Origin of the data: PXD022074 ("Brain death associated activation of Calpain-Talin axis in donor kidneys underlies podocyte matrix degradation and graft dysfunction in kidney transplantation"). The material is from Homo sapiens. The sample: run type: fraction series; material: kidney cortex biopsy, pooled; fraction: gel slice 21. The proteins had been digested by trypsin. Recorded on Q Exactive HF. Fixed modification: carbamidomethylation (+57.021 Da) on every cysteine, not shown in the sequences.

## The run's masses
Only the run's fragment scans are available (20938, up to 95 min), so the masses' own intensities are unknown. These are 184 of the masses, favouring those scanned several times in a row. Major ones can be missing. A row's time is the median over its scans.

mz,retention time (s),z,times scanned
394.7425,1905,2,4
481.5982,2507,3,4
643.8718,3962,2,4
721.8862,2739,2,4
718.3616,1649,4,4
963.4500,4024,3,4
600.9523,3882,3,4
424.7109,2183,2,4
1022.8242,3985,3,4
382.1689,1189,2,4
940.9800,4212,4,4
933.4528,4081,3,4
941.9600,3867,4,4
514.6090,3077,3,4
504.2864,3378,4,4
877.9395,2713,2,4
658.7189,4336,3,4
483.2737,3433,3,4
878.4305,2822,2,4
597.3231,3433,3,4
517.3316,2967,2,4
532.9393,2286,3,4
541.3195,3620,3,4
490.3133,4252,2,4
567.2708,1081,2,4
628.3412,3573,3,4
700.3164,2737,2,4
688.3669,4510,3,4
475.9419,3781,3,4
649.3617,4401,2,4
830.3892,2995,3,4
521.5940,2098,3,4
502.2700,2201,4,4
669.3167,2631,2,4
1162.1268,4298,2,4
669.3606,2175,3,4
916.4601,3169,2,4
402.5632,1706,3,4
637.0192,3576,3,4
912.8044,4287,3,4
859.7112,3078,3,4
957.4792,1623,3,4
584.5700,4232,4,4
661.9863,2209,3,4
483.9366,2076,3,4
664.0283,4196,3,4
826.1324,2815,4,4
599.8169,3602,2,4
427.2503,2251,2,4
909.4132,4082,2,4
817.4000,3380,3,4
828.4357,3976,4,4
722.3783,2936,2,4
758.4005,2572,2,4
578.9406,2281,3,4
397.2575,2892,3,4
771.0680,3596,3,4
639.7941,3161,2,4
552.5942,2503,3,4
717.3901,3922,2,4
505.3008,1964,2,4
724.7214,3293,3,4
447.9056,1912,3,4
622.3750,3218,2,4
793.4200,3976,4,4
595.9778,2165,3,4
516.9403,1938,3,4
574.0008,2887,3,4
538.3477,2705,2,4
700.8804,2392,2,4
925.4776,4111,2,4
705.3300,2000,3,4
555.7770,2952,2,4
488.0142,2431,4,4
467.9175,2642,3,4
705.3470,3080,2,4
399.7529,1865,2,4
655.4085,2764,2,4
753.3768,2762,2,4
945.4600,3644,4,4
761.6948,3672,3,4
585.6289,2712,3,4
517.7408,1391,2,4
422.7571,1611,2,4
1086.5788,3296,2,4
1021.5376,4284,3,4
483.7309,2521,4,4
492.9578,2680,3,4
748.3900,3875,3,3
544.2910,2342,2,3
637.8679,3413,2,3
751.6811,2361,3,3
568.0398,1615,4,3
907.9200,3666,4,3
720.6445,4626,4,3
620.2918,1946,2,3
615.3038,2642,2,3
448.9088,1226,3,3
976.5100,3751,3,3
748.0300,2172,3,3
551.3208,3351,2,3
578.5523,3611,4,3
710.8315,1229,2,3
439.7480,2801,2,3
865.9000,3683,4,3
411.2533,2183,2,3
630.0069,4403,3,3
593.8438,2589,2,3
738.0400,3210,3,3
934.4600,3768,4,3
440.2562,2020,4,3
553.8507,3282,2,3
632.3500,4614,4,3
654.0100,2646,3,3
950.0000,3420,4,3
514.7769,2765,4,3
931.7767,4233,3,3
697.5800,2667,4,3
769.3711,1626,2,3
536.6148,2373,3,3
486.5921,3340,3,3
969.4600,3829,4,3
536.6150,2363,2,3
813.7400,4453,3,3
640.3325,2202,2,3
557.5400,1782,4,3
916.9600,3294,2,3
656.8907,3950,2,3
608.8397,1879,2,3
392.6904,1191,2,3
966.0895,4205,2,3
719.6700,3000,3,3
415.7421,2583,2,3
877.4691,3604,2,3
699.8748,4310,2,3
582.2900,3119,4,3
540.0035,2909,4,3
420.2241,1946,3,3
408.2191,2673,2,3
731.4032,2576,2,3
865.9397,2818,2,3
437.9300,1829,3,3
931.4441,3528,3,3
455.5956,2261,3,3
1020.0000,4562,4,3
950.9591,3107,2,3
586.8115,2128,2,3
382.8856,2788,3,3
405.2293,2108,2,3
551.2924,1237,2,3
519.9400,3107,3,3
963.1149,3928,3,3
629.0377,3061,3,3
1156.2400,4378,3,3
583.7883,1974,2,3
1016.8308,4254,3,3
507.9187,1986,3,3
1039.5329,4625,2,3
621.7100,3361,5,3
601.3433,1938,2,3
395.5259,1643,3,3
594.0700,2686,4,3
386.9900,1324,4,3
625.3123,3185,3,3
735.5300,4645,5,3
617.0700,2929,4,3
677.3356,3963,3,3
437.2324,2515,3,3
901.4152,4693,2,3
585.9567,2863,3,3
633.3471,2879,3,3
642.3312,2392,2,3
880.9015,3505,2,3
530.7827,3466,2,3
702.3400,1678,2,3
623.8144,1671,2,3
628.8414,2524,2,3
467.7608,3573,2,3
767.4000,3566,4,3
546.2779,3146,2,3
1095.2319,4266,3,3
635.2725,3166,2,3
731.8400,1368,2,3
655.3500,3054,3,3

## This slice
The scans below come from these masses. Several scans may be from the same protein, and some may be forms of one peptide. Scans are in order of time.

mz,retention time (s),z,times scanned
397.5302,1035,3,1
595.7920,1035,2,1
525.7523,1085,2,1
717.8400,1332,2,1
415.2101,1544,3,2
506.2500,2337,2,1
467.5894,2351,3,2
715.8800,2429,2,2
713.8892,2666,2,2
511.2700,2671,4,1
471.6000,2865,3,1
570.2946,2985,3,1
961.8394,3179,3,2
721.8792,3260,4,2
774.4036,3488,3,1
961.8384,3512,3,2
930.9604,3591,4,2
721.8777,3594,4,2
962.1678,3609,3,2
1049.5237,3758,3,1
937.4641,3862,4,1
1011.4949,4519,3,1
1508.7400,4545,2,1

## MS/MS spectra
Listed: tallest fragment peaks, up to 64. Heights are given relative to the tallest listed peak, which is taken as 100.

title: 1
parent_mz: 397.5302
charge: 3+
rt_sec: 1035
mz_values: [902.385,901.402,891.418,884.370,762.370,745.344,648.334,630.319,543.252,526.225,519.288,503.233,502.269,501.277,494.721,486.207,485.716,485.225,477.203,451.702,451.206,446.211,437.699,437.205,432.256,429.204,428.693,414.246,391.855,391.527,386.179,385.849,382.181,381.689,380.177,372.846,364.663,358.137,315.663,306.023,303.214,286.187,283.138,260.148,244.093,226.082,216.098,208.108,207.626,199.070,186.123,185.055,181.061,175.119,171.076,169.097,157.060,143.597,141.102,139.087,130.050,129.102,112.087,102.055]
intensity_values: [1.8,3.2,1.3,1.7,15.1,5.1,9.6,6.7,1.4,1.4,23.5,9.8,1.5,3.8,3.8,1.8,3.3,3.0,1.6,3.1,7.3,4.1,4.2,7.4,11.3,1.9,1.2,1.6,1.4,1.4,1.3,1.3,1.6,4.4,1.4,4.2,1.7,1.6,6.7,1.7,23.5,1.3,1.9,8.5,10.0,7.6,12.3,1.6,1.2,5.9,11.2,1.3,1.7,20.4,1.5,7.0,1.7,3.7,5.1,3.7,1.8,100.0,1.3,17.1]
ID: GKNENESEKR
ID confidence: 99%
Assigned peaks: E immonium (102.055), R-17 immonium (112.087), y2-17^2 (143.597), b2-17 (169.097), y1 (175.119), b2 (186.123), y3-18^2 (207.626), internal NE-28 (216.098), internal NE-18 (226.082), internal NE (244.093), y4^2 (260.148), b3-17 (283.138), y2-17 (286.187), y2 (303.214), y5-18^2 (315.663), internal NEN (358.137), y6^2 (381.689), p-18^3 (391.527), p-17^3 (391.855), y3-18 (414.246), b4 (429.204), y3 (432.256), y7-18^2 (437.205), y7-17^2 (437.699), y7^2 (446.211), y8-17^2 (494.721), y4-18 (501.277), y8^2 (503.233), y4 (519.288), b5-17 (526.225), b5 (543.252), y5-18 (630.319), y5 (648.334), y6-17 (745.344), y6 (762.370), y7 (891.418)

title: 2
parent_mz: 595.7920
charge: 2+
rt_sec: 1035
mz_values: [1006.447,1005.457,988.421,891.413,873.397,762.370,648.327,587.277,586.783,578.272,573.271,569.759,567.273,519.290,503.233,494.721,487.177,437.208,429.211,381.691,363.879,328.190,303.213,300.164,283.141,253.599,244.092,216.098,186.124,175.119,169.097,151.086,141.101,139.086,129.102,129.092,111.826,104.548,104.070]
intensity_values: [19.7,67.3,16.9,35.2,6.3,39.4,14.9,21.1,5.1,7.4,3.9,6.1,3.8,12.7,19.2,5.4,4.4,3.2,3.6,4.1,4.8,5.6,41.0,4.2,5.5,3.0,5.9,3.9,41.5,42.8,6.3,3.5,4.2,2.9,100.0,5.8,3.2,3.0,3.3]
The same neutral mass as scan 1, in a different charge state and at about the same time. Shared peaks include that scan's y1, y2, y4, y5, y6, y6^2, y7 and y8^2.
ID: GKNENESEKR
ID confidence: 99%
Assigned peaks: b2-17 (169.097), y1 (175.119), b2 (186.124), internal NE-28 (216.098), internal NE (244.092), b3-17 (283.141), b3 (300.164), y2 (303.213), y6^2 (381.691), b4 (429.211), y7-18^2 (437.208), internal NENE (487.177), y8-17^2 (494.721), y8^2 (503.233), y4 (519.290), y9^2 (567.273), p-18^2 (586.783), p-17^2 (587.277), y5 (648.327), y6 (762.370), y7-18 (873.397), y7 (891.413), y8-17 (988.421), y8 (1005.457)

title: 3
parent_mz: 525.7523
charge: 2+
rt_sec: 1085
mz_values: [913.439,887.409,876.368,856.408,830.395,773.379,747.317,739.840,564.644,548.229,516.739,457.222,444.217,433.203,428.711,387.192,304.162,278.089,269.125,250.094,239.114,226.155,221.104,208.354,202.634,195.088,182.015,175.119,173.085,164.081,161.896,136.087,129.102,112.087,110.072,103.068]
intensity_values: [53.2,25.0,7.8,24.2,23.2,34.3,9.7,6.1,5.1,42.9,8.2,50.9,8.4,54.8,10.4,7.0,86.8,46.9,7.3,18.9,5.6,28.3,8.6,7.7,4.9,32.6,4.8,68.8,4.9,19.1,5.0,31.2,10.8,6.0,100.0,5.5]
ID: [+26.0157]-HGGPKDEER
ID confidence: 70%
Other contenders: other (30%)
Assigned peaks: H immonium (110.072), R-17 immonium (112.087), a1 (136.087), b1 (164.081), y1 (175.119), b2 (221.104), internal PK (226.155), y2 (304.162), y6^2 (387.192), y3 (433.203), y8^2 (444.217), p-18^2 (516.739), y4 (548.229), y6 (773.379), y7 (830.395), b8 (876.368), y8 (887.409)

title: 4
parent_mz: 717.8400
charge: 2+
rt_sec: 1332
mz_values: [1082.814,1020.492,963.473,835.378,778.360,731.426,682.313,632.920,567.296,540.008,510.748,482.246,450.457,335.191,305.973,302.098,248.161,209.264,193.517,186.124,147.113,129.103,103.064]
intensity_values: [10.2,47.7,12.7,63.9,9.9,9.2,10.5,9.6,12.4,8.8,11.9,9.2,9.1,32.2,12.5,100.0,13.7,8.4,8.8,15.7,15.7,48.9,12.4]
ID: ADDLGKGGNEE[+14.0157]STK
ID confidence: 45%
Other contenders: ADDLGKGGNE[+14.0157]ESTK (45%); other (10%)
These differ only in where the modification sits.
Assigned peaks, assuming the first: y1-18 (129.103), y1 (147.113), internal GK (186.124), y2 (248.161), b3 (302.098), y3 (335.191), y9^2 (482.246), y10^2 (510.748), y11^2 (567.296), y13^2 (682.313), y7 (778.360), y8 (835.378), y9 (963.473), y10 (1020.492)

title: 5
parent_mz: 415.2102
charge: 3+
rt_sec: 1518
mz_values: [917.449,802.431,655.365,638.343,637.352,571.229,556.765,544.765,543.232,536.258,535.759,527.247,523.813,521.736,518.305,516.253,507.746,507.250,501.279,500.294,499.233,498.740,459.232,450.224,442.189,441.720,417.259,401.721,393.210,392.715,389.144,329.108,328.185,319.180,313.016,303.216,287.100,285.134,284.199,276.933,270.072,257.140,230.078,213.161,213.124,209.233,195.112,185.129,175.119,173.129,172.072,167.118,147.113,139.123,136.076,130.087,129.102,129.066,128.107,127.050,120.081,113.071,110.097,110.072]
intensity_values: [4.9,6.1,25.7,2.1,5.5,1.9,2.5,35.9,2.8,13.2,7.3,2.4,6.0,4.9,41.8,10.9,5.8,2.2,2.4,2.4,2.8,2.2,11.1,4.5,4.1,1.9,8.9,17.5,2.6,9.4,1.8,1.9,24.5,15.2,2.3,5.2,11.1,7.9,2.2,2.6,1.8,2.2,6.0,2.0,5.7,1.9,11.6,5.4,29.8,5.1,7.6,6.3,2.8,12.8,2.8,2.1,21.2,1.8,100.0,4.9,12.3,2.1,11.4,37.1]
ID: [+42.0106]-LGNDFHTNKR
ID confidence: 90%
Assigned peaks: H immonium (110.072), F immonium (120.081), a1 (128.107), internal GN (172.072), y1 (175.119), a2 (185.129), b2-18 (195.112), b2 (213.124), internal ND (230.078), internal FH-28 (257.140), internal FH (285.134), internal GND (287.100), y2 (303.216), y5-18^2 (319.180), y5^2 (328.185), y6-18^2 (392.715), y6-17^2 (393.210), y6^2 (401.721), y3 (417.259), b4 (442.189), y7-18^2 (450.224), y7^2 (459.232), y4-18 (500.294), y4-17 (501.279), y8-18^2 (507.250), y8-17^2 (507.746), y8^2 (516.253), y4 (518.305), y9-18^2 (535.759), y9-17^2 (536.258), y9^2 (544.765), y5-18 (637.352), y5-17 (638.343), y5 (655.365), y6 (802.431), y7 (917.449)

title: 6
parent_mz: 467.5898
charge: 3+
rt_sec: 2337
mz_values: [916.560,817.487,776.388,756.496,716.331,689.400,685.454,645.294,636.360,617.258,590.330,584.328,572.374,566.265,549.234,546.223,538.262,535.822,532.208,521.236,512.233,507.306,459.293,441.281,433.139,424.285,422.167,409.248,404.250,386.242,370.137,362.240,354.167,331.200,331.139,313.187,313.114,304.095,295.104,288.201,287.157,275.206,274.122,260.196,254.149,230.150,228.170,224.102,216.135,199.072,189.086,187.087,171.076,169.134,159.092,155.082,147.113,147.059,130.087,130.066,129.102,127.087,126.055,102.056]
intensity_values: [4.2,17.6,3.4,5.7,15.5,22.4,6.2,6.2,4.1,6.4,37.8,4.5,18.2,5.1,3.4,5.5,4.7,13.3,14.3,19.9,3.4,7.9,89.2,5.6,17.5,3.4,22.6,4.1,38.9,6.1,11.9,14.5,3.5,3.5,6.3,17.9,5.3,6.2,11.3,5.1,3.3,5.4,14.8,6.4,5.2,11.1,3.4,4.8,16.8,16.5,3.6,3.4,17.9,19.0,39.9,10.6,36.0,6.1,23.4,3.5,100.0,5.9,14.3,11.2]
ID: ESNGPVKVWGSIK
ID confidence: 99%
Assigned peaks: a1 (102.056), y1-18 (129.102), y1-17 (130.087), y1 (147.113), W immonium (159.092), a2 (189.086), b2-18 (199.072), internal GPV (254.149), y2 (260.196), y5-17^2 (287.157), b3-18 (313.114), internal WGS (331.139), b4-18 (370.137), y4-18 (386.242), y4 (404.250), y7^2 (409.248), y9^2 (507.306), y10^2 (535.822), b6-18 (566.265), y11-17^2 (584.328), y5 (590.330), y12^2 (636.360), y6 (689.400), y7 (817.487), y8 (916.560)

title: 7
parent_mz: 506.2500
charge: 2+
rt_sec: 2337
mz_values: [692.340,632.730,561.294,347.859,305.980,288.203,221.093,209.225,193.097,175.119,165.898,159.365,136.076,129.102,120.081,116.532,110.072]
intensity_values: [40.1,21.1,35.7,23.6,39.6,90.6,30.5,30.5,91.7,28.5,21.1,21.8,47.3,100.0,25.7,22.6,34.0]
ID: GYVMASDLR
ID confidence: 99%
Assigned peaks: Y immonium (136.076), y1 (175.119), a2 (193.097), b2 (221.093), y2 (288.203), y5 (561.294), y6 (692.340)

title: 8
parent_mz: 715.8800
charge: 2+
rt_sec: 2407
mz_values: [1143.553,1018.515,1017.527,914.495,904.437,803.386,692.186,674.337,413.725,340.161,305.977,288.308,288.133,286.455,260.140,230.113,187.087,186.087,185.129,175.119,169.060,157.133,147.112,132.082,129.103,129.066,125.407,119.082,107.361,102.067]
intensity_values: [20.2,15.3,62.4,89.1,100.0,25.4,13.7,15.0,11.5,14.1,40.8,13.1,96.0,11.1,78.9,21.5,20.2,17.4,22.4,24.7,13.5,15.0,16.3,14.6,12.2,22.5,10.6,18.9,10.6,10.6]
ID: LATQLTEEEQIR
ID confidence: 98%
Assigned peaks: a2 (157.133), y1 (175.119), b2 (185.129), y5 (674.337), y6 (803.386), y7 (904.437), y8 (1017.527), b10 (1143.553)

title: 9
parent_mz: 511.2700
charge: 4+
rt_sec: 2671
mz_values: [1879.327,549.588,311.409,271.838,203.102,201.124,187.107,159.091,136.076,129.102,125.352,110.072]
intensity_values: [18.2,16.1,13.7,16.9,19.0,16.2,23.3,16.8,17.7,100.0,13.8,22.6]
ID: no peptide assigned

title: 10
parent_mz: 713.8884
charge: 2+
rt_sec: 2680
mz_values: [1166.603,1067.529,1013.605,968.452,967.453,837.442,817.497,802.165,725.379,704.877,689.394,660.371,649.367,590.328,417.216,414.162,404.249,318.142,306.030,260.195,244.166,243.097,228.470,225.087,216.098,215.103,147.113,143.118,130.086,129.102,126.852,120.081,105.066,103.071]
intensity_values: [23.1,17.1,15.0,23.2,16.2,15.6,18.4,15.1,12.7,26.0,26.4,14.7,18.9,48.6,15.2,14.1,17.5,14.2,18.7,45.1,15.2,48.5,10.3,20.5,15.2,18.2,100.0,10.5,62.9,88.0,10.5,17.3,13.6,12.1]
Compared with scan 6, the neutral mass is about 26.01 Da heavier. Recurring here: scan 6's y1, y2, y4, y5, y6 and y7.
ID: [+26.0157]-ESNGPVKVWGSIK
ID confidence: 80%
Other contenders: other (20%)
Assigned peaks: y1-18 (129.102), y1-17 (130.086), y1 (147.113), a2 (215.103), b2-18 (225.087), b2 (243.097), y2 (260.195), y4 (404.249), b4 (414.162), y5 (590.328), y6 (689.394), p-18^2 (704.877), y7 (817.497), b8 (837.442), y9 (1013.605)

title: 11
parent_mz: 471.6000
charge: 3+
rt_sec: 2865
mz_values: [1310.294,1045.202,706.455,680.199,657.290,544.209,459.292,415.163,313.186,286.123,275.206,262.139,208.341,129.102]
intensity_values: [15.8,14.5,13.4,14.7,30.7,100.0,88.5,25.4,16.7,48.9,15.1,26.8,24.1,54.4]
ID: [+26.0157]-VCEEIAIIPSKK
ID confidence: 90%
Assigned peaks: y1-18 (129.102), y2 (275.206), b2 (286.123), internal PSK (313.186), b3 (415.163), y4 (459.292), b4 (544.209), b5 (657.290)

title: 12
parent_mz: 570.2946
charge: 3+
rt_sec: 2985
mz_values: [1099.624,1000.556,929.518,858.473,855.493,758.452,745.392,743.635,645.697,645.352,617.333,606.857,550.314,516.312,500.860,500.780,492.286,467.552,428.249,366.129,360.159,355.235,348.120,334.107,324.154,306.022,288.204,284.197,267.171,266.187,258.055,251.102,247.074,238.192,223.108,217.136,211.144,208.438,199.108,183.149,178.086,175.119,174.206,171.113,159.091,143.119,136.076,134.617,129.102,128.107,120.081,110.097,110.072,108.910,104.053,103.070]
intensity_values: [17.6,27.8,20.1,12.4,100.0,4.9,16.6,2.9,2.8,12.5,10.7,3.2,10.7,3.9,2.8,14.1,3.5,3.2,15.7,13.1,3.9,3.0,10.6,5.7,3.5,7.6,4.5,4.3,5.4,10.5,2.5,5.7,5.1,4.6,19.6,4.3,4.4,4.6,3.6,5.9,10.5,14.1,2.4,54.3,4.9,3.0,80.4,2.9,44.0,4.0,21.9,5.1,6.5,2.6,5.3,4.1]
ID: YSDMIVAAIQAEKNR
ID confidence: 99%
Assigned peaks: M immonium (104.053), Y immonium (136.076), internal VA-28 (143.119), internal VA (171.113), y1 (175.119), a2 (223.108), internal DM (247.074), b2 (251.102), internal IVA (284.197), internal SDM (334.107), b3-18 (348.120), internal IVAA (355.235), internal DMI (360.159), b3 (366.129), y9^2 (500.780), y10^2 (550.314), y11^2 (606.857), y5 (617.333), y6 (745.392), y7 (858.473), y8 (929.518), y9 (1000.556), y10 (1099.624)

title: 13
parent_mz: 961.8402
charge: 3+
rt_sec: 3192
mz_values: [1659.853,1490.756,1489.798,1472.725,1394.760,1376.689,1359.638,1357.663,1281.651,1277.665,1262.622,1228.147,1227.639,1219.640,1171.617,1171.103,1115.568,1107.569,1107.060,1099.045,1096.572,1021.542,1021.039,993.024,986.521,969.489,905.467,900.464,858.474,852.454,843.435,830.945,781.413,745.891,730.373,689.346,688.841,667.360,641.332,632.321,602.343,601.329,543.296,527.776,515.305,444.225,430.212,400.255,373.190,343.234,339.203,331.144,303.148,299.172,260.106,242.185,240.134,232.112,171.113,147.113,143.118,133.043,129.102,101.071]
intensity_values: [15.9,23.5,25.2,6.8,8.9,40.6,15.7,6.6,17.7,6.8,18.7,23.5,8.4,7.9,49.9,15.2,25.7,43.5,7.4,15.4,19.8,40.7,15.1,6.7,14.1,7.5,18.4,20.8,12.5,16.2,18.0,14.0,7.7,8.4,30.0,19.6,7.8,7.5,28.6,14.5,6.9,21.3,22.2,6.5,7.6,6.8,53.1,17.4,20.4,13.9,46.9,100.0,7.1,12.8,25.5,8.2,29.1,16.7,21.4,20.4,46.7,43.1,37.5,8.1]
ID: AVCVLKGDGPVQGIINFEQKESNGPVK
ID confidence: 99%
Assigned peaks: Q immonium (101.071), y1-18 (129.102), C(cam) immonium (133.043), a2 (143.118), y1 (147.113), b2 (171.113), internal VC-28 (232.112), internal LK (242.185), internal VC (260.106), internal QGI (299.172), a3 (303.148), b3 (331.144), y3 (343.234), internal CVL (373.190), y4 (400.255), b4 (430.212), b5 (543.296), y6 (601.329), b13-18^2 (632.321), b13^2 (641.332), y12^2 (688.841), y7 (730.373), b15-17^2 (745.891), b8 (843.435), y8 (858.474), b9 (900.464), y9-17 (969.489), y9 (986.521), y19^2 (1021.039), b11 (1096.572), y21^2 (1107.060), y10 (1115.568), y22^2 (1171.103), y23^2 (1227.639), y23^2 iso1 (1228.147), y11 (1262.622), b13 (1281.651), y12-17 (1359.638), y12 (1376.689), b14 (1394.760), y13-17 (1472.725), b15-18 (1489.798), y15 (1659.853)

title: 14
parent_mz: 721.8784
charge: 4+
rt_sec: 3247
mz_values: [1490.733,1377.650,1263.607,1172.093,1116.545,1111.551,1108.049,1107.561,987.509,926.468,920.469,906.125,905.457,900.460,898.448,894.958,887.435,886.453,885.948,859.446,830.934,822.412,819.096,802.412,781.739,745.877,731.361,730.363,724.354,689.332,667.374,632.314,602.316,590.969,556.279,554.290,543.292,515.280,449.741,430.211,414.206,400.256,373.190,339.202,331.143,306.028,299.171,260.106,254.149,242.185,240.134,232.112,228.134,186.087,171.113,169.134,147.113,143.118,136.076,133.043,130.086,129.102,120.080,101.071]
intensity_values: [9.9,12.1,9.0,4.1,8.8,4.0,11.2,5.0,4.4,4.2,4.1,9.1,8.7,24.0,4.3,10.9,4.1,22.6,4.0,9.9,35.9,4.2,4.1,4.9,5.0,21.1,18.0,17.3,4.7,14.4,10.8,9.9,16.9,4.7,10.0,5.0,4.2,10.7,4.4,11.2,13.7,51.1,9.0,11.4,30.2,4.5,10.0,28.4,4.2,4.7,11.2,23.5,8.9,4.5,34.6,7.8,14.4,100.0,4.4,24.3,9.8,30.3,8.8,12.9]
Compared with scan 13, the neutral mass is about 0.99 Da heavier. The peaks in common include that scan's b2, b3, b4, b5, b9, y1 and y4. Moved by the same mass: that scan's y6 to 602.316, y7 to 731.361, y8 to 859.446, y9 to 987.509, y10 to 1116.545.
ID: AVCVLKGDGPVQGIINFEQKESN[+0.9840]GPVK
ID confidence: 98%
Assigned peaks: Q immonium (101.071), F immonium (120.080), y1-18 (129.102), y1-17 (130.086), C(cam) immonium (133.043), a2 (143.118), y1 (147.113), b2 (171.113), internal QG (186.087), internal VQ (228.134), internal VC-28 (232.112), internal LK (242.185), internal GPV (254.149), internal VC (260.106), internal QGI (299.171), b3 (331.143), internal CVL (373.190), y4 (400.256), b4 (430.211), y5 (515.280), b5 (543.292), y15^3 (554.290), y6 (602.316), y11^2 (632.314), y12^2 (689.332), y7 (731.361), y13^2 (745.877), y14^2 (802.412), y23^3 (819.096), y15-17^2 (822.412), y15^2 (830.934), y8 (859.446), y16-18^2 (885.948), y16-17^2 (886.453), y16^2 (894.958), b9 (900.460), y25^3 (905.457), y9 (987.509), y21^2 (1107.561), y10 (1116.545), y11 (1263.607), y12 (1377.650), y13 (1490.733)

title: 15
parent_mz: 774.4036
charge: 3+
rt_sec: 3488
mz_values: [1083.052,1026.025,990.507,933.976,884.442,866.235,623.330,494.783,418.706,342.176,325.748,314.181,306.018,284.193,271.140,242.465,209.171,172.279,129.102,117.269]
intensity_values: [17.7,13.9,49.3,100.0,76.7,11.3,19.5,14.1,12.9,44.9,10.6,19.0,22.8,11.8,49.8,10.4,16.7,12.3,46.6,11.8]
ID: GVNAIVYMIDAADREKIEASR
ID confidence: 90%
Assigned peaks: a2 (129.102), b3 (271.140), a4 (314.181), b4 (342.176), y8^2 (494.783), y11^2 (623.330), y15^2 (884.442), y16^2 (933.976), y17^2 (990.507), y18^2 (1026.025), y19^2 (1083.052)

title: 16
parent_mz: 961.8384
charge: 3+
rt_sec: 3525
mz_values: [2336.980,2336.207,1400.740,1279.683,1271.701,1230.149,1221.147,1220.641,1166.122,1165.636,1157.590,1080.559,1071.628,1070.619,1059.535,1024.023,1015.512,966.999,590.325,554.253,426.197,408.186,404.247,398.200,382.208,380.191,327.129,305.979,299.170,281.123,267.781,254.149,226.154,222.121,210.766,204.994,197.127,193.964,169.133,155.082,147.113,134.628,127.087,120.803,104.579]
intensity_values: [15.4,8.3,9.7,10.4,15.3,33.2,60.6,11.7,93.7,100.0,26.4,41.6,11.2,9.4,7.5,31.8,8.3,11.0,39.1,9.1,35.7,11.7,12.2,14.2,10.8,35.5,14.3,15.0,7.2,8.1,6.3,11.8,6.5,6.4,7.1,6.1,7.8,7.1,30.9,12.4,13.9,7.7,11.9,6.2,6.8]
Against scan 6, the neutral mass is about 1482.75 Da heavier. Shared peaks include scan 6's y1, y4 and y5.
ID: GDGPVQGIINFEQKESNGPVKVWGSIK
ID confidence: 90%
Assigned peaks: internal GP-28 (127.087), y1 (147.113), internal GP (155.082), internal PV-28 (169.133), internal PV (197.127), internal GPV (254.149), internal QGI (299.170), b4 (327.129), internal GPVQ (382.208), a5 (398.200), y4 (404.247), b5-18 (408.186), b5 (426.197), b6 (554.253), y5 (590.325), y17^2 (966.999), y18-17^2 (1015.512), y18^2 (1024.023), y10 (1070.619), y10 iso1 (1071.628), y19^2 (1080.559), y21^2 (1165.636), y22-18^2 (1220.641), y22-17^2 (1221.147), y12 (1271.701), y13 (1400.740)

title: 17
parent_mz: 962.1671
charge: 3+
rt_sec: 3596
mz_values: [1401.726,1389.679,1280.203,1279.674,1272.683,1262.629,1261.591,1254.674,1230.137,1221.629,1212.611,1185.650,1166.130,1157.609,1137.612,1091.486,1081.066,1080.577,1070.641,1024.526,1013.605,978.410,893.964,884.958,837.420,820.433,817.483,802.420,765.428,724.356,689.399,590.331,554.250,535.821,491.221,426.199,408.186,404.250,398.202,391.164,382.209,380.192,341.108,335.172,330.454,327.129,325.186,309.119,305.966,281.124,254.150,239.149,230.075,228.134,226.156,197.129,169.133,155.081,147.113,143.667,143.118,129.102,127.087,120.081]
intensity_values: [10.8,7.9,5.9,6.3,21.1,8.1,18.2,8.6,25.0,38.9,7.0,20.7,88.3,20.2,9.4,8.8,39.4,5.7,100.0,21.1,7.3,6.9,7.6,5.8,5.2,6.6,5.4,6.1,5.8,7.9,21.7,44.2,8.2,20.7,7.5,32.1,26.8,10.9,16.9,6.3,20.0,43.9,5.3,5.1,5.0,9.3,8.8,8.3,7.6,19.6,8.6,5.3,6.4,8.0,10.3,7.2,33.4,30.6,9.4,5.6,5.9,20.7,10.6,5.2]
Compared with scan 16, the neutral mass is about 0.99 Da heavier. Recurring here: that scan's b4, b5, b6, y1, y4, y5 and y10. Shifted by that mass, divided by the ion's charge: scan 16's y12 to 1272.683, y13 to 1401.726, y18^2 to 1024.526, y19^2 to 1081.066, y21^2 to 1166.130.
ID: GDGPVQGIINFEQKESN[+0.9840]GPVKVWGSIK
ID confidence: 99%
Assigned peaks: F immonium (120.081), internal GP-28 (127.087), y1-18 (129.102), y1 (147.113), internal GP (155.081), internal PV-28 (169.133), internal PV (197.129), internal VQ (228.134), b3 (230.075), internal GPV (254.150), b4-18 (309.119), internal PVQ (325.186), b4 (327.129), internal GPVQ (382.209), internal NFE (391.164), a5 (398.202), y4 (404.250), b5-18 (408.186), b5 (426.199), y10^2 (535.821), b6 (554.250), y5 (590.331), y6 (689.399), b8 (724.356), y14^2 (765.428), y7 (817.483), b9-17 (820.433), y16-18^2 (884.958), y16^2 (893.964), y9 (1013.605), y18^2 (1024.526), y10 (1070.641), y19^2 (1081.066), y20^2 (1137.612), y21-17^2 (1157.609), y21^2 (1166.130), y11 (1185.650), y22-17^2 (1221.629), y22^2 (1230.137), y12-18 (1254.674), y12 (1272.683), y23^2 (1279.674), y13 (1401.726)

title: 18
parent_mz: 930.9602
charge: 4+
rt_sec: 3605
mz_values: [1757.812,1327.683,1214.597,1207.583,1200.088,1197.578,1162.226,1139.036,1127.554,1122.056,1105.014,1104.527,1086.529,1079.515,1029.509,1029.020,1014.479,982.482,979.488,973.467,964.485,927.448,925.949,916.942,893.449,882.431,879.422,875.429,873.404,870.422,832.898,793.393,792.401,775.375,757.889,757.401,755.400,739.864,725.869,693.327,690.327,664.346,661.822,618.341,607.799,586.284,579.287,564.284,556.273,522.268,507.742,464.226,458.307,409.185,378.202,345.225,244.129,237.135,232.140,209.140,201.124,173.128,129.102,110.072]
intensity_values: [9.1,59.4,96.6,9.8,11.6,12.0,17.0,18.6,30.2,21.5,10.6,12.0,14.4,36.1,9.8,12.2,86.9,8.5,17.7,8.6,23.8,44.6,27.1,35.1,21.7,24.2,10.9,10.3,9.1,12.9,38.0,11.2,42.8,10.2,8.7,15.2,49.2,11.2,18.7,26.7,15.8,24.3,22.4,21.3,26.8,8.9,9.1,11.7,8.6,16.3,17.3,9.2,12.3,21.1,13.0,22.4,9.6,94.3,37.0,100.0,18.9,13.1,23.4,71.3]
ID: HVGDLGNVTADKDGVADVSIEDSVISLSGDHCIIGR
ID confidence: 99%
Assigned peaks: H immonium (110.072), internal VT-28 (173.128), internal VT (201.124), a2 (209.140), y2 (232.140), b2 (237.135), internal DK (244.129), y3 (345.225), y6^2 (378.202), b4 (409.185), y4 (458.307), y8^2 (464.226), y9^2 (507.742), b5 (522.268), y10^2 (564.284), b6 (579.287), y11^2 (607.799), y5 (618.341), b13^2 (661.822), y12^2 (664.346), b14^2 (690.327), b7 (693.327), b15^2 (739.864), y6 (755.400), y14^2 (757.401), b16^2 (775.375), b8 (792.401), b17^2 (832.898), y7 (870.422), b9-18 (875.429), y16^2 (879.422), b18^2 (882.431), b9 (893.449), b19-18^2 (916.942), b19^2 (925.949), y8 (927.448), b10 (964.485), y18^2 (979.488), b20^2 (982.482), y9 (1014.479), y19^2 (1029.020), b11 (1079.515), y20^2 (1086.529), b22^2 (1104.527), y21^2 (1122.056), y10 (1127.554), b23-18^2 (1139.036), y34^3 (1162.226), b24^2 (1197.578), y23^2 (1200.088), y11 (1214.597), y12 (1327.683)

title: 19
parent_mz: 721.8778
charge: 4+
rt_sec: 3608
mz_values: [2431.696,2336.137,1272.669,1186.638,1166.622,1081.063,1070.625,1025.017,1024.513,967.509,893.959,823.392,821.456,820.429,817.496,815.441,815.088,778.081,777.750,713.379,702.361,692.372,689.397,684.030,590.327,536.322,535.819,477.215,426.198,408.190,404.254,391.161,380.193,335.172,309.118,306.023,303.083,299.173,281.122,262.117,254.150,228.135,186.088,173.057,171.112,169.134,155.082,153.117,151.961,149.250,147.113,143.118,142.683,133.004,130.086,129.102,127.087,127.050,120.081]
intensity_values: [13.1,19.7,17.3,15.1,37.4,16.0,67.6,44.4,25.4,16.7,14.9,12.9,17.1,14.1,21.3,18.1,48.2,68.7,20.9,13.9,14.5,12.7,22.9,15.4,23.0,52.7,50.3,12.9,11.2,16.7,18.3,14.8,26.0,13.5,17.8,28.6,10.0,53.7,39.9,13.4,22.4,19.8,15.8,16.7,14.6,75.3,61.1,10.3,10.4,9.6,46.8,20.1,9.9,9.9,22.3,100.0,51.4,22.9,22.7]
Same neutral mass as scan 17, in a different charge state and at about the same time. Recurring here: scan 17's y5, y6, y7, y10, y10^2, y16^2, y18^2 and y19^2.
ID: GDGPVQGIINFEQKESN[+0.9840]GPVKVWGSIK
ID confidence: 95%
Assigned peaks: F immonium (120.081), y1-18 (129.102), y1-17 (130.086), y1 (147.113), b2 (173.057), internal GPV (254.150), internal QGI (299.173), b4-18 (309.118), internal NFE (391.161), y4 (404.254), b5-18 (408.190), b5 (426.198), y10^2 (535.819), y10^2 iso1 (536.322), y5 (590.327), y6 (689.397), y13-18^2 (692.372), y21^3 (777.750), y7 (817.496), y22^3 (820.429), y16^2 (893.959), y17^2 (967.509), y18^2 (1024.513), y18^2 iso1 (1025.017), y10 (1070.625), y19^2 (1081.063)

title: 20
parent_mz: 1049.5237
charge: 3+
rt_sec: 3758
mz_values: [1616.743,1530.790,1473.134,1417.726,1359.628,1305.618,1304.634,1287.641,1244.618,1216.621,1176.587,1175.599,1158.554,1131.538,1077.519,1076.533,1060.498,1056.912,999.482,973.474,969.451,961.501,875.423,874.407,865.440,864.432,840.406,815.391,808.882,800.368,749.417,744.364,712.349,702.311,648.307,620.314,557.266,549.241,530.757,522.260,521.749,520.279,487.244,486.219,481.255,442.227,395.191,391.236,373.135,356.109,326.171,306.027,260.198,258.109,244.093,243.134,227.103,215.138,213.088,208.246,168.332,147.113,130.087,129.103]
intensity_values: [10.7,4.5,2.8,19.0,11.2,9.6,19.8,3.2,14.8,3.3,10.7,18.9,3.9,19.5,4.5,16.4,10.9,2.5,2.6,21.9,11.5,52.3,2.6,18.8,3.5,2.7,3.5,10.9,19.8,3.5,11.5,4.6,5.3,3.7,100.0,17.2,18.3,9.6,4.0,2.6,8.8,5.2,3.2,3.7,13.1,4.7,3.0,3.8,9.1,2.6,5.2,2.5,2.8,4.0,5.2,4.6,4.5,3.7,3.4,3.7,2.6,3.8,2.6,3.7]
ID: RDNYVPEVSALDQEIIEVDPDTKEMLK
ID confidence: 99%
Assigned peaks: y1-18 (129.103), y1-17 (130.087), y1 (147.113), internal DP (213.088), internal EI-28 (215.138), internal PE (227.103), internal EI (243.134), internal DQ (244.093), internal QE (258.109), y2 (260.198), internal VPE (326.171), internal DQE (373.135), y3 (391.236), internal PDTK (442.227), y8^2 (481.255), internal LDQE (486.219), b8^2 (487.244), y4 (520.279), b9-18^2 (521.749), b9^2 (530.757), b4 (549.241), b10-18^2 (557.266), a5 (620.314), b5 (648.307), internal PDTKEM (702.311), b13^2 (744.364), y6 (749.417), b14-17^2 (800.368), b14^2 (808.882), b15^2 (865.440), b7 (874.407), y8 (961.501), b8 (973.474), b9 (1060.498), y9 (1076.533), b10 (1131.538), y10-17 (1158.554), y10 (1175.599), b11 (1244.618), y11 (1304.634), b23-17^2 (1305.618), b12 (1359.628), y12 (1417.726), y13 (1530.790), b14 (1616.743)

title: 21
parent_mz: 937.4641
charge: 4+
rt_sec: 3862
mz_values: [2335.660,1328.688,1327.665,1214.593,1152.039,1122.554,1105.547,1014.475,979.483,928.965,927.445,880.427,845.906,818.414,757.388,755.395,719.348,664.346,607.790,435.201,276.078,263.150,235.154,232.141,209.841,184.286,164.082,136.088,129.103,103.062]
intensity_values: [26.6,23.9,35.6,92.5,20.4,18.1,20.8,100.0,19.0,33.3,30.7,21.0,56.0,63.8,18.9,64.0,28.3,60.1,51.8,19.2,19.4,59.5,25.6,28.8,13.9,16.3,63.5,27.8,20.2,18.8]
ID: [+26.0157]-HVGDLGNVTADKDGVADVSIEDSVISLSGDHCIIGR
ID confidence: 40%
Other contenders: other (60%)
Assigned peaks: a1 (136.088), b1 (164.082), y2 (232.141), a2 (235.154), b2 (263.150), b4 (435.201), y11^2 (607.790), y12^2 (664.346), b7 (719.348), y6 (755.395), y14^2 (757.388), b8 (818.414), b17^2 (845.906), y8 (927.445), y18^2 (979.483), y9 (1014.475), b23-18^2 (1152.039), y11 (1214.593), y12 (1327.665)

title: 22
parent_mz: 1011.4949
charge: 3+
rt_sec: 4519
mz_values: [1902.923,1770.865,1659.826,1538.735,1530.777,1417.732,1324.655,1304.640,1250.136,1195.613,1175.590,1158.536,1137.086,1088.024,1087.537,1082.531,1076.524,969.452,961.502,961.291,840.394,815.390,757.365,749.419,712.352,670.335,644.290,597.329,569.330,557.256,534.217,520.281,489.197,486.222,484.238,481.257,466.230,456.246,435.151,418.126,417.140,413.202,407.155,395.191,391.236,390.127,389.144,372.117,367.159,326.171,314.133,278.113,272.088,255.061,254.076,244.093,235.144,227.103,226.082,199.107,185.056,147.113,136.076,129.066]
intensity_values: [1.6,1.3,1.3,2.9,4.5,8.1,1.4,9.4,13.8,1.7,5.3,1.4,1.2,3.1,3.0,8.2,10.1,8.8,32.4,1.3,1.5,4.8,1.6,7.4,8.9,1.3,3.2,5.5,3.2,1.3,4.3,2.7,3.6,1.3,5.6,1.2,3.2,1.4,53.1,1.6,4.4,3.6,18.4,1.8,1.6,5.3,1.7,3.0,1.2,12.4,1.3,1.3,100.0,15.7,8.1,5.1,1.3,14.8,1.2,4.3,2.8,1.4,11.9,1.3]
Against scan 20, this peptide measures about 114.09 Da lighter. The peaks in common include scan 20's y4, y6, y8, y8^2, y9, y10, y11 and y12. Shifted by that mass: scan 20's b4 to 435.151 (b3 here), b5 to 534.217 (b4 here).
ID: [+42.0106]-DNYVPEVSALDQEIIEVDPDTKEMLK
ID confidence: 75%
Other contenders: other (25%)
Assigned peaks: Y immonium (136.076), y1 (147.113), internal PE-28 (199.107), internal PE (227.103), a2 (244.093), b2-18 (254.076), b2-17 (255.061), b2 (272.088), internal NY (278.113), internal PDT (314.133), internal VPE (326.171), y3 (391.236), a3 (407.155), internal PEVS (413.202), b3-18 (417.140), b3-17 (418.126), b3 (435.151), y8^2 (481.257), internal PEVSA (484.238), internal LDQE (486.222), y4 (520.281), b4 (534.217), y6 (749.419), y8 (961.502), y9 (1076.524), y19^2 (1087.537), y20^2 (1137.086), y10 (1175.590), y22^2 (1250.136), y11 (1304.640), y12 (1417.732), y14 (1659.826), y15-17 (1770.865), y16 (1902.923)

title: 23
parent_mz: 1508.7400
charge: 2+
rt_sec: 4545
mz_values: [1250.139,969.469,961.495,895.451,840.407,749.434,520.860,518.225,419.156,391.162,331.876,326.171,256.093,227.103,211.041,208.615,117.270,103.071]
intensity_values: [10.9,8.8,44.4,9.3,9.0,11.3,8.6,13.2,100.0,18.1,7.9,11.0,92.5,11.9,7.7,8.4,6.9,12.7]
ID: [+26.0157]-DNYVPEVSALDQEIIEVDPDTKEMLK
ID confidence: 35%
Other contenders: other (65%)
Assigned peaks: internal PE (227.103), b2 (256.093), internal VPE (326.171), a3 (391.162), b3 (419.156), b4 (518.225), y6 (749.434), y8 (961.495), y22^2 (1250.139)

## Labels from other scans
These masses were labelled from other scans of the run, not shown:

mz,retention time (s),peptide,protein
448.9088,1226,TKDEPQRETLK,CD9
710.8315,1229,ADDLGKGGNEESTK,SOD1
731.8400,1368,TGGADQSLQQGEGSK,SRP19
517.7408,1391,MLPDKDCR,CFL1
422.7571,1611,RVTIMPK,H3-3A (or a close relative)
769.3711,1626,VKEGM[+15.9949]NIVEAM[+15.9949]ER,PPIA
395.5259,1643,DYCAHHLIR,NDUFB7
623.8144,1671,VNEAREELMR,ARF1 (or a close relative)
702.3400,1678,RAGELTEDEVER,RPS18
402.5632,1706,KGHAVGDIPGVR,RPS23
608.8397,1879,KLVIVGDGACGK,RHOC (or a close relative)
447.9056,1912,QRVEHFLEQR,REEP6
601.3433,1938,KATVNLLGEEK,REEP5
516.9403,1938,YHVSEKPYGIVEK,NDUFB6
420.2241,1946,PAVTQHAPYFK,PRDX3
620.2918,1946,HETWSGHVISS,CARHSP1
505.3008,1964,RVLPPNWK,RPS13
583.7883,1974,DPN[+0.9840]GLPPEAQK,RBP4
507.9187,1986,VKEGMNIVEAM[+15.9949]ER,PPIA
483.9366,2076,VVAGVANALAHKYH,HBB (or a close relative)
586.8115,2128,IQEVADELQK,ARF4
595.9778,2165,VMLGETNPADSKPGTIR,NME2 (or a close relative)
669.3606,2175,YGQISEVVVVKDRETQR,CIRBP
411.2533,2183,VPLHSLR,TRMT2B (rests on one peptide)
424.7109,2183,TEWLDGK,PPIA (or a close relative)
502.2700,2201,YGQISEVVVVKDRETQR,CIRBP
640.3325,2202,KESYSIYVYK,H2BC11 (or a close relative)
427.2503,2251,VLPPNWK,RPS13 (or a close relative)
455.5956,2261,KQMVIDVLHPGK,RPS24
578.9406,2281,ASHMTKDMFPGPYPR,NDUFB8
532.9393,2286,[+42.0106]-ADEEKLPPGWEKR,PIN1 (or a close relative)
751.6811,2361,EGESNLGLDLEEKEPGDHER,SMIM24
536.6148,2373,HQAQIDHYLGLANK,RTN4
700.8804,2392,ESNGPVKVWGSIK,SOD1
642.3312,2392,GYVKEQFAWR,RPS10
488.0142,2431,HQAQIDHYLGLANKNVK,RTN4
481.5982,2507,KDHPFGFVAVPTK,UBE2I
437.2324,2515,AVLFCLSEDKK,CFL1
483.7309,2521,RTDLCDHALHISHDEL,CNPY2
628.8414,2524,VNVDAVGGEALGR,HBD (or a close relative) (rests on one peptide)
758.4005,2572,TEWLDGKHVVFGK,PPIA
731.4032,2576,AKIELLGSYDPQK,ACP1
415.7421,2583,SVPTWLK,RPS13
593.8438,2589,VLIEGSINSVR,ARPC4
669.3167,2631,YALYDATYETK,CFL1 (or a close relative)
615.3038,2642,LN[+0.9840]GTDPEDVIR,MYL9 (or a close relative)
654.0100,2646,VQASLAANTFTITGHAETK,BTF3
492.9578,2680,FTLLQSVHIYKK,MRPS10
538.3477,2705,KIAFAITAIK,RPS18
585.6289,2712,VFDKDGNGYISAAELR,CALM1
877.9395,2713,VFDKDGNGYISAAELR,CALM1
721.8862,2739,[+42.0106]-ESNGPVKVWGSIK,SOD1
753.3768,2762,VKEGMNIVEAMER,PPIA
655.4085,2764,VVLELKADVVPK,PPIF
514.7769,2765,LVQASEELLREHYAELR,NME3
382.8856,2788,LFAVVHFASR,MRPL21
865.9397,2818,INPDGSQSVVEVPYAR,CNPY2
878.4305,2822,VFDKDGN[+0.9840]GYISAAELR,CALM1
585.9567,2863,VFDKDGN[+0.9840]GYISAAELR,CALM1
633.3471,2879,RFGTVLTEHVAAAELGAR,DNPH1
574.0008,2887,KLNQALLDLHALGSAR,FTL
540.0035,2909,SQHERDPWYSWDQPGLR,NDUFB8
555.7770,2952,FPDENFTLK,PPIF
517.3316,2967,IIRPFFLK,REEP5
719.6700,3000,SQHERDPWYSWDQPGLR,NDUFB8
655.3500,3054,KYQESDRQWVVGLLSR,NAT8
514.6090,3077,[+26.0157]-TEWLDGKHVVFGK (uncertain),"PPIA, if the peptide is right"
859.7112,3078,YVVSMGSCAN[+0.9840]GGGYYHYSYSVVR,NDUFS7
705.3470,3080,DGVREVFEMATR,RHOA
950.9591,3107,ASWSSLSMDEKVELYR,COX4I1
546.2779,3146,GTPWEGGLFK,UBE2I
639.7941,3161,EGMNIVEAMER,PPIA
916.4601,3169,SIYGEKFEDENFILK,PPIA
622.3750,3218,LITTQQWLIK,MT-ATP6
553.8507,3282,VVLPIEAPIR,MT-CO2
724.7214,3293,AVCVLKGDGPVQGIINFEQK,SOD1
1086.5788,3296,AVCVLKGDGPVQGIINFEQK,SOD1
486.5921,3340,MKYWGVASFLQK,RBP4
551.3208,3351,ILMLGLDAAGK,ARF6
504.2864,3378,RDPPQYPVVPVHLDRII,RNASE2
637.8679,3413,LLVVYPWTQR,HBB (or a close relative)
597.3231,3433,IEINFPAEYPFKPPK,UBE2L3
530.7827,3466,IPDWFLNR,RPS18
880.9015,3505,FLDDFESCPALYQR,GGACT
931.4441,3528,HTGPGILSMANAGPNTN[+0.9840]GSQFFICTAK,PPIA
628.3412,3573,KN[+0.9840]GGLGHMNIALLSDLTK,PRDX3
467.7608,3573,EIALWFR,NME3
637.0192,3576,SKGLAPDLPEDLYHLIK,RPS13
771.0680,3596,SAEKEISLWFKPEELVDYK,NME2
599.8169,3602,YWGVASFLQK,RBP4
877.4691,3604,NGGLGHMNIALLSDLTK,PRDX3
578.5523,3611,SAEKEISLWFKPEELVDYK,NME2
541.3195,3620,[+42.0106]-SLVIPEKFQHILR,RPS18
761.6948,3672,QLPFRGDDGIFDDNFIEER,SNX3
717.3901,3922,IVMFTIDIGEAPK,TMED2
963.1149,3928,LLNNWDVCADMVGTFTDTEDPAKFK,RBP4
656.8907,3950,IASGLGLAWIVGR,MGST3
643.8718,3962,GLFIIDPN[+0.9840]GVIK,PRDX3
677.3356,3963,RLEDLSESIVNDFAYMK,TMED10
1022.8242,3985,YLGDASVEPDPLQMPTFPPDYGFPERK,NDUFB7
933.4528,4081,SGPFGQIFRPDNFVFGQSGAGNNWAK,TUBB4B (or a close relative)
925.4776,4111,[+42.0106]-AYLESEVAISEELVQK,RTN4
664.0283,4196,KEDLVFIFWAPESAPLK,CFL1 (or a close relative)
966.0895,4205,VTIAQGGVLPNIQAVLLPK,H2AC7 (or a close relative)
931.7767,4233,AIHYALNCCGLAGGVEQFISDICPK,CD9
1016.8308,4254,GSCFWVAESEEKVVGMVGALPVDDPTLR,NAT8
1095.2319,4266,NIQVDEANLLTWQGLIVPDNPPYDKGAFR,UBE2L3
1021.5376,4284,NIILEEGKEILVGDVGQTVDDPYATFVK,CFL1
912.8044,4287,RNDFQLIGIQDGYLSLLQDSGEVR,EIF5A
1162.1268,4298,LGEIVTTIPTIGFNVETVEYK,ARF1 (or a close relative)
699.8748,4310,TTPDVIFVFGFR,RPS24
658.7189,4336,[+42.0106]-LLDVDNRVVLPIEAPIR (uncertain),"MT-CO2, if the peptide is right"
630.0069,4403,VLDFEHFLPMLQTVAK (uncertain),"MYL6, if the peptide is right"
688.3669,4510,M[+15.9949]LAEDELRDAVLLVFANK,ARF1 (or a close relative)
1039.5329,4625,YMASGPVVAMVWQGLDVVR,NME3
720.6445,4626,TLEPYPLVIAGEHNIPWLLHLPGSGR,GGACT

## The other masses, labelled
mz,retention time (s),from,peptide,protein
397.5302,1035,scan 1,GKNENESEKR,EIF1AY (or a close relative)
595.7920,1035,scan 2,GKNENESEKR,EIF1AY (or a close relative)
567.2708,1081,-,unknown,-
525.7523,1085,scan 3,[+26.0157]-HGGPKDEER (uncertain),"SOD1, if the peptide is right"
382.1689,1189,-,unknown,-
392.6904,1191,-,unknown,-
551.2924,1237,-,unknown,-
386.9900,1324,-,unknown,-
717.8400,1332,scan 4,ADDLGKGGNEE[+14.0157]STK (site uncertain),SOD1
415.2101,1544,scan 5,[+42.0106]-LGNDFHTNKR,RPS17
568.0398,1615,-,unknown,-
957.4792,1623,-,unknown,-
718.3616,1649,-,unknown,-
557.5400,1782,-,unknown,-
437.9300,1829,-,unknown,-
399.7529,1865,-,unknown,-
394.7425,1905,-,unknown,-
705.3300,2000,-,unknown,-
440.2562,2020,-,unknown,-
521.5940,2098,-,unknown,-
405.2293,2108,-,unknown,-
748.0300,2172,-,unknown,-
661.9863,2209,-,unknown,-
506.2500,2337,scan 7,GYVMASDLR,CALML4
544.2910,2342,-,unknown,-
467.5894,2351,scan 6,ESNGPVKVWGSIK,SOD1
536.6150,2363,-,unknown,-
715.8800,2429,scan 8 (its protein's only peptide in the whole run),LATQLTEEEQIR,RNF11 (rests on one peptide)
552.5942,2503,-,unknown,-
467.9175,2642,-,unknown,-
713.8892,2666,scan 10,[+26.0157]-ESNGPVKVWGSIK (uncertain),"SOD1, if the peptide is right"
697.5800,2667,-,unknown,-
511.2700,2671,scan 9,unknown,-
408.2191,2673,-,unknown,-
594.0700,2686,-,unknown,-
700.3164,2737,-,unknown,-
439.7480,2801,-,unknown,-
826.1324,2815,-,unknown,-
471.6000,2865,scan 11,[+26.0157]-VCEEIAIIPSKK,RPS17
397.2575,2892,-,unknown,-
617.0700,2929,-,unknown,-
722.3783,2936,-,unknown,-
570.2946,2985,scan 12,YSDMIVAAIQAEKNR,H1-0
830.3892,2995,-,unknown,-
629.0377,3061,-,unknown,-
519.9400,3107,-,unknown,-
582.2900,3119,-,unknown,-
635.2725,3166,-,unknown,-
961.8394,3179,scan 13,AVCVLKGDGPVQGIINFEQKESNGPVK,SOD1
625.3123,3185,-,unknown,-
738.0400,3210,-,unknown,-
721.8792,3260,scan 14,AVCVLKGDGPVQGIINFEQKESN[+0.9840]GPVK,SOD1
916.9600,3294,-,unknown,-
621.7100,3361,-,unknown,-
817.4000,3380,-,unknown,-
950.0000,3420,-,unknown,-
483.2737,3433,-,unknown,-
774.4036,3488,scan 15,GVNAIVYMIDAADREKIEASR,ARL8B
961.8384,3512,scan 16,GDGPVQGIINFEQKESNGPVKVWGSIK,SOD1
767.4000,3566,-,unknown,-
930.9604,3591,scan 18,HVGDLGNVTADKDGVADVSIEDSVISLSGDHCIIGR,SOD1
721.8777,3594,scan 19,GDGPVQGIINFEQKESN[+0.9840]GPVKVWGSIK,SOD1
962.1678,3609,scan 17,GDGPVQGIINFEQKESN[+0.9840]GPVKVWGSIK,SOD1
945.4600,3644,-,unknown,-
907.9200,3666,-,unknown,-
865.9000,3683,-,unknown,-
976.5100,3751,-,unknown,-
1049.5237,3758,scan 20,RDNYVPEVSALDQEIIEVDPDTKEMLK,RPS17
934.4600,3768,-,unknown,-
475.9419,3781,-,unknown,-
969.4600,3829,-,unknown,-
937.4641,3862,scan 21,[+26.0157]-HVGDLGNVTADKDGVADVSIEDSVISLSGDHCIIGR (only a guess),"SOD1, if the peptide is right"
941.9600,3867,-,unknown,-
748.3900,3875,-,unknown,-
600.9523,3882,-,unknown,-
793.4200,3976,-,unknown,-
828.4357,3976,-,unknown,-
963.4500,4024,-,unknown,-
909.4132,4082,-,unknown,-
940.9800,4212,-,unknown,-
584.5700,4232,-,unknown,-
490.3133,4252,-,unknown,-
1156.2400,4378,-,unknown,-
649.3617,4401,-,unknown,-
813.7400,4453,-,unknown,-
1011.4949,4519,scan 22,[+42.0106]-DNYVPEVSALDQEIIEVDPDTKEMLK (uncertain),"RPS17, if the peptide is right"
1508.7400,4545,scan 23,[+26.0157]-DNYVPEVSALDQEIIEVDPDTKEMLK (only a guess),"RPS17, if the peptide is right"
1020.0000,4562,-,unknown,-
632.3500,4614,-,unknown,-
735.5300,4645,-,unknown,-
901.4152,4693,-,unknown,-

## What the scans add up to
- Scans 4, 6, 13, 14, 16, 17, 18 and 19: 5 peptides of Superoxide dismutase [Cu-Zn] (SOD1, P00441). These scans cover residues 5-37, 81-116 and 124-137 of its 154 residues. Scans 3, 10 and 21 may belong here too.
- Scans 5, 11 and 20: 3 peptides of Small ribosomal subunit protein eS17 (RPS17, P08708). These scans cover residues 24-45 and 81-107 of its 135 residues. Scans 22 and 23 may belong here too.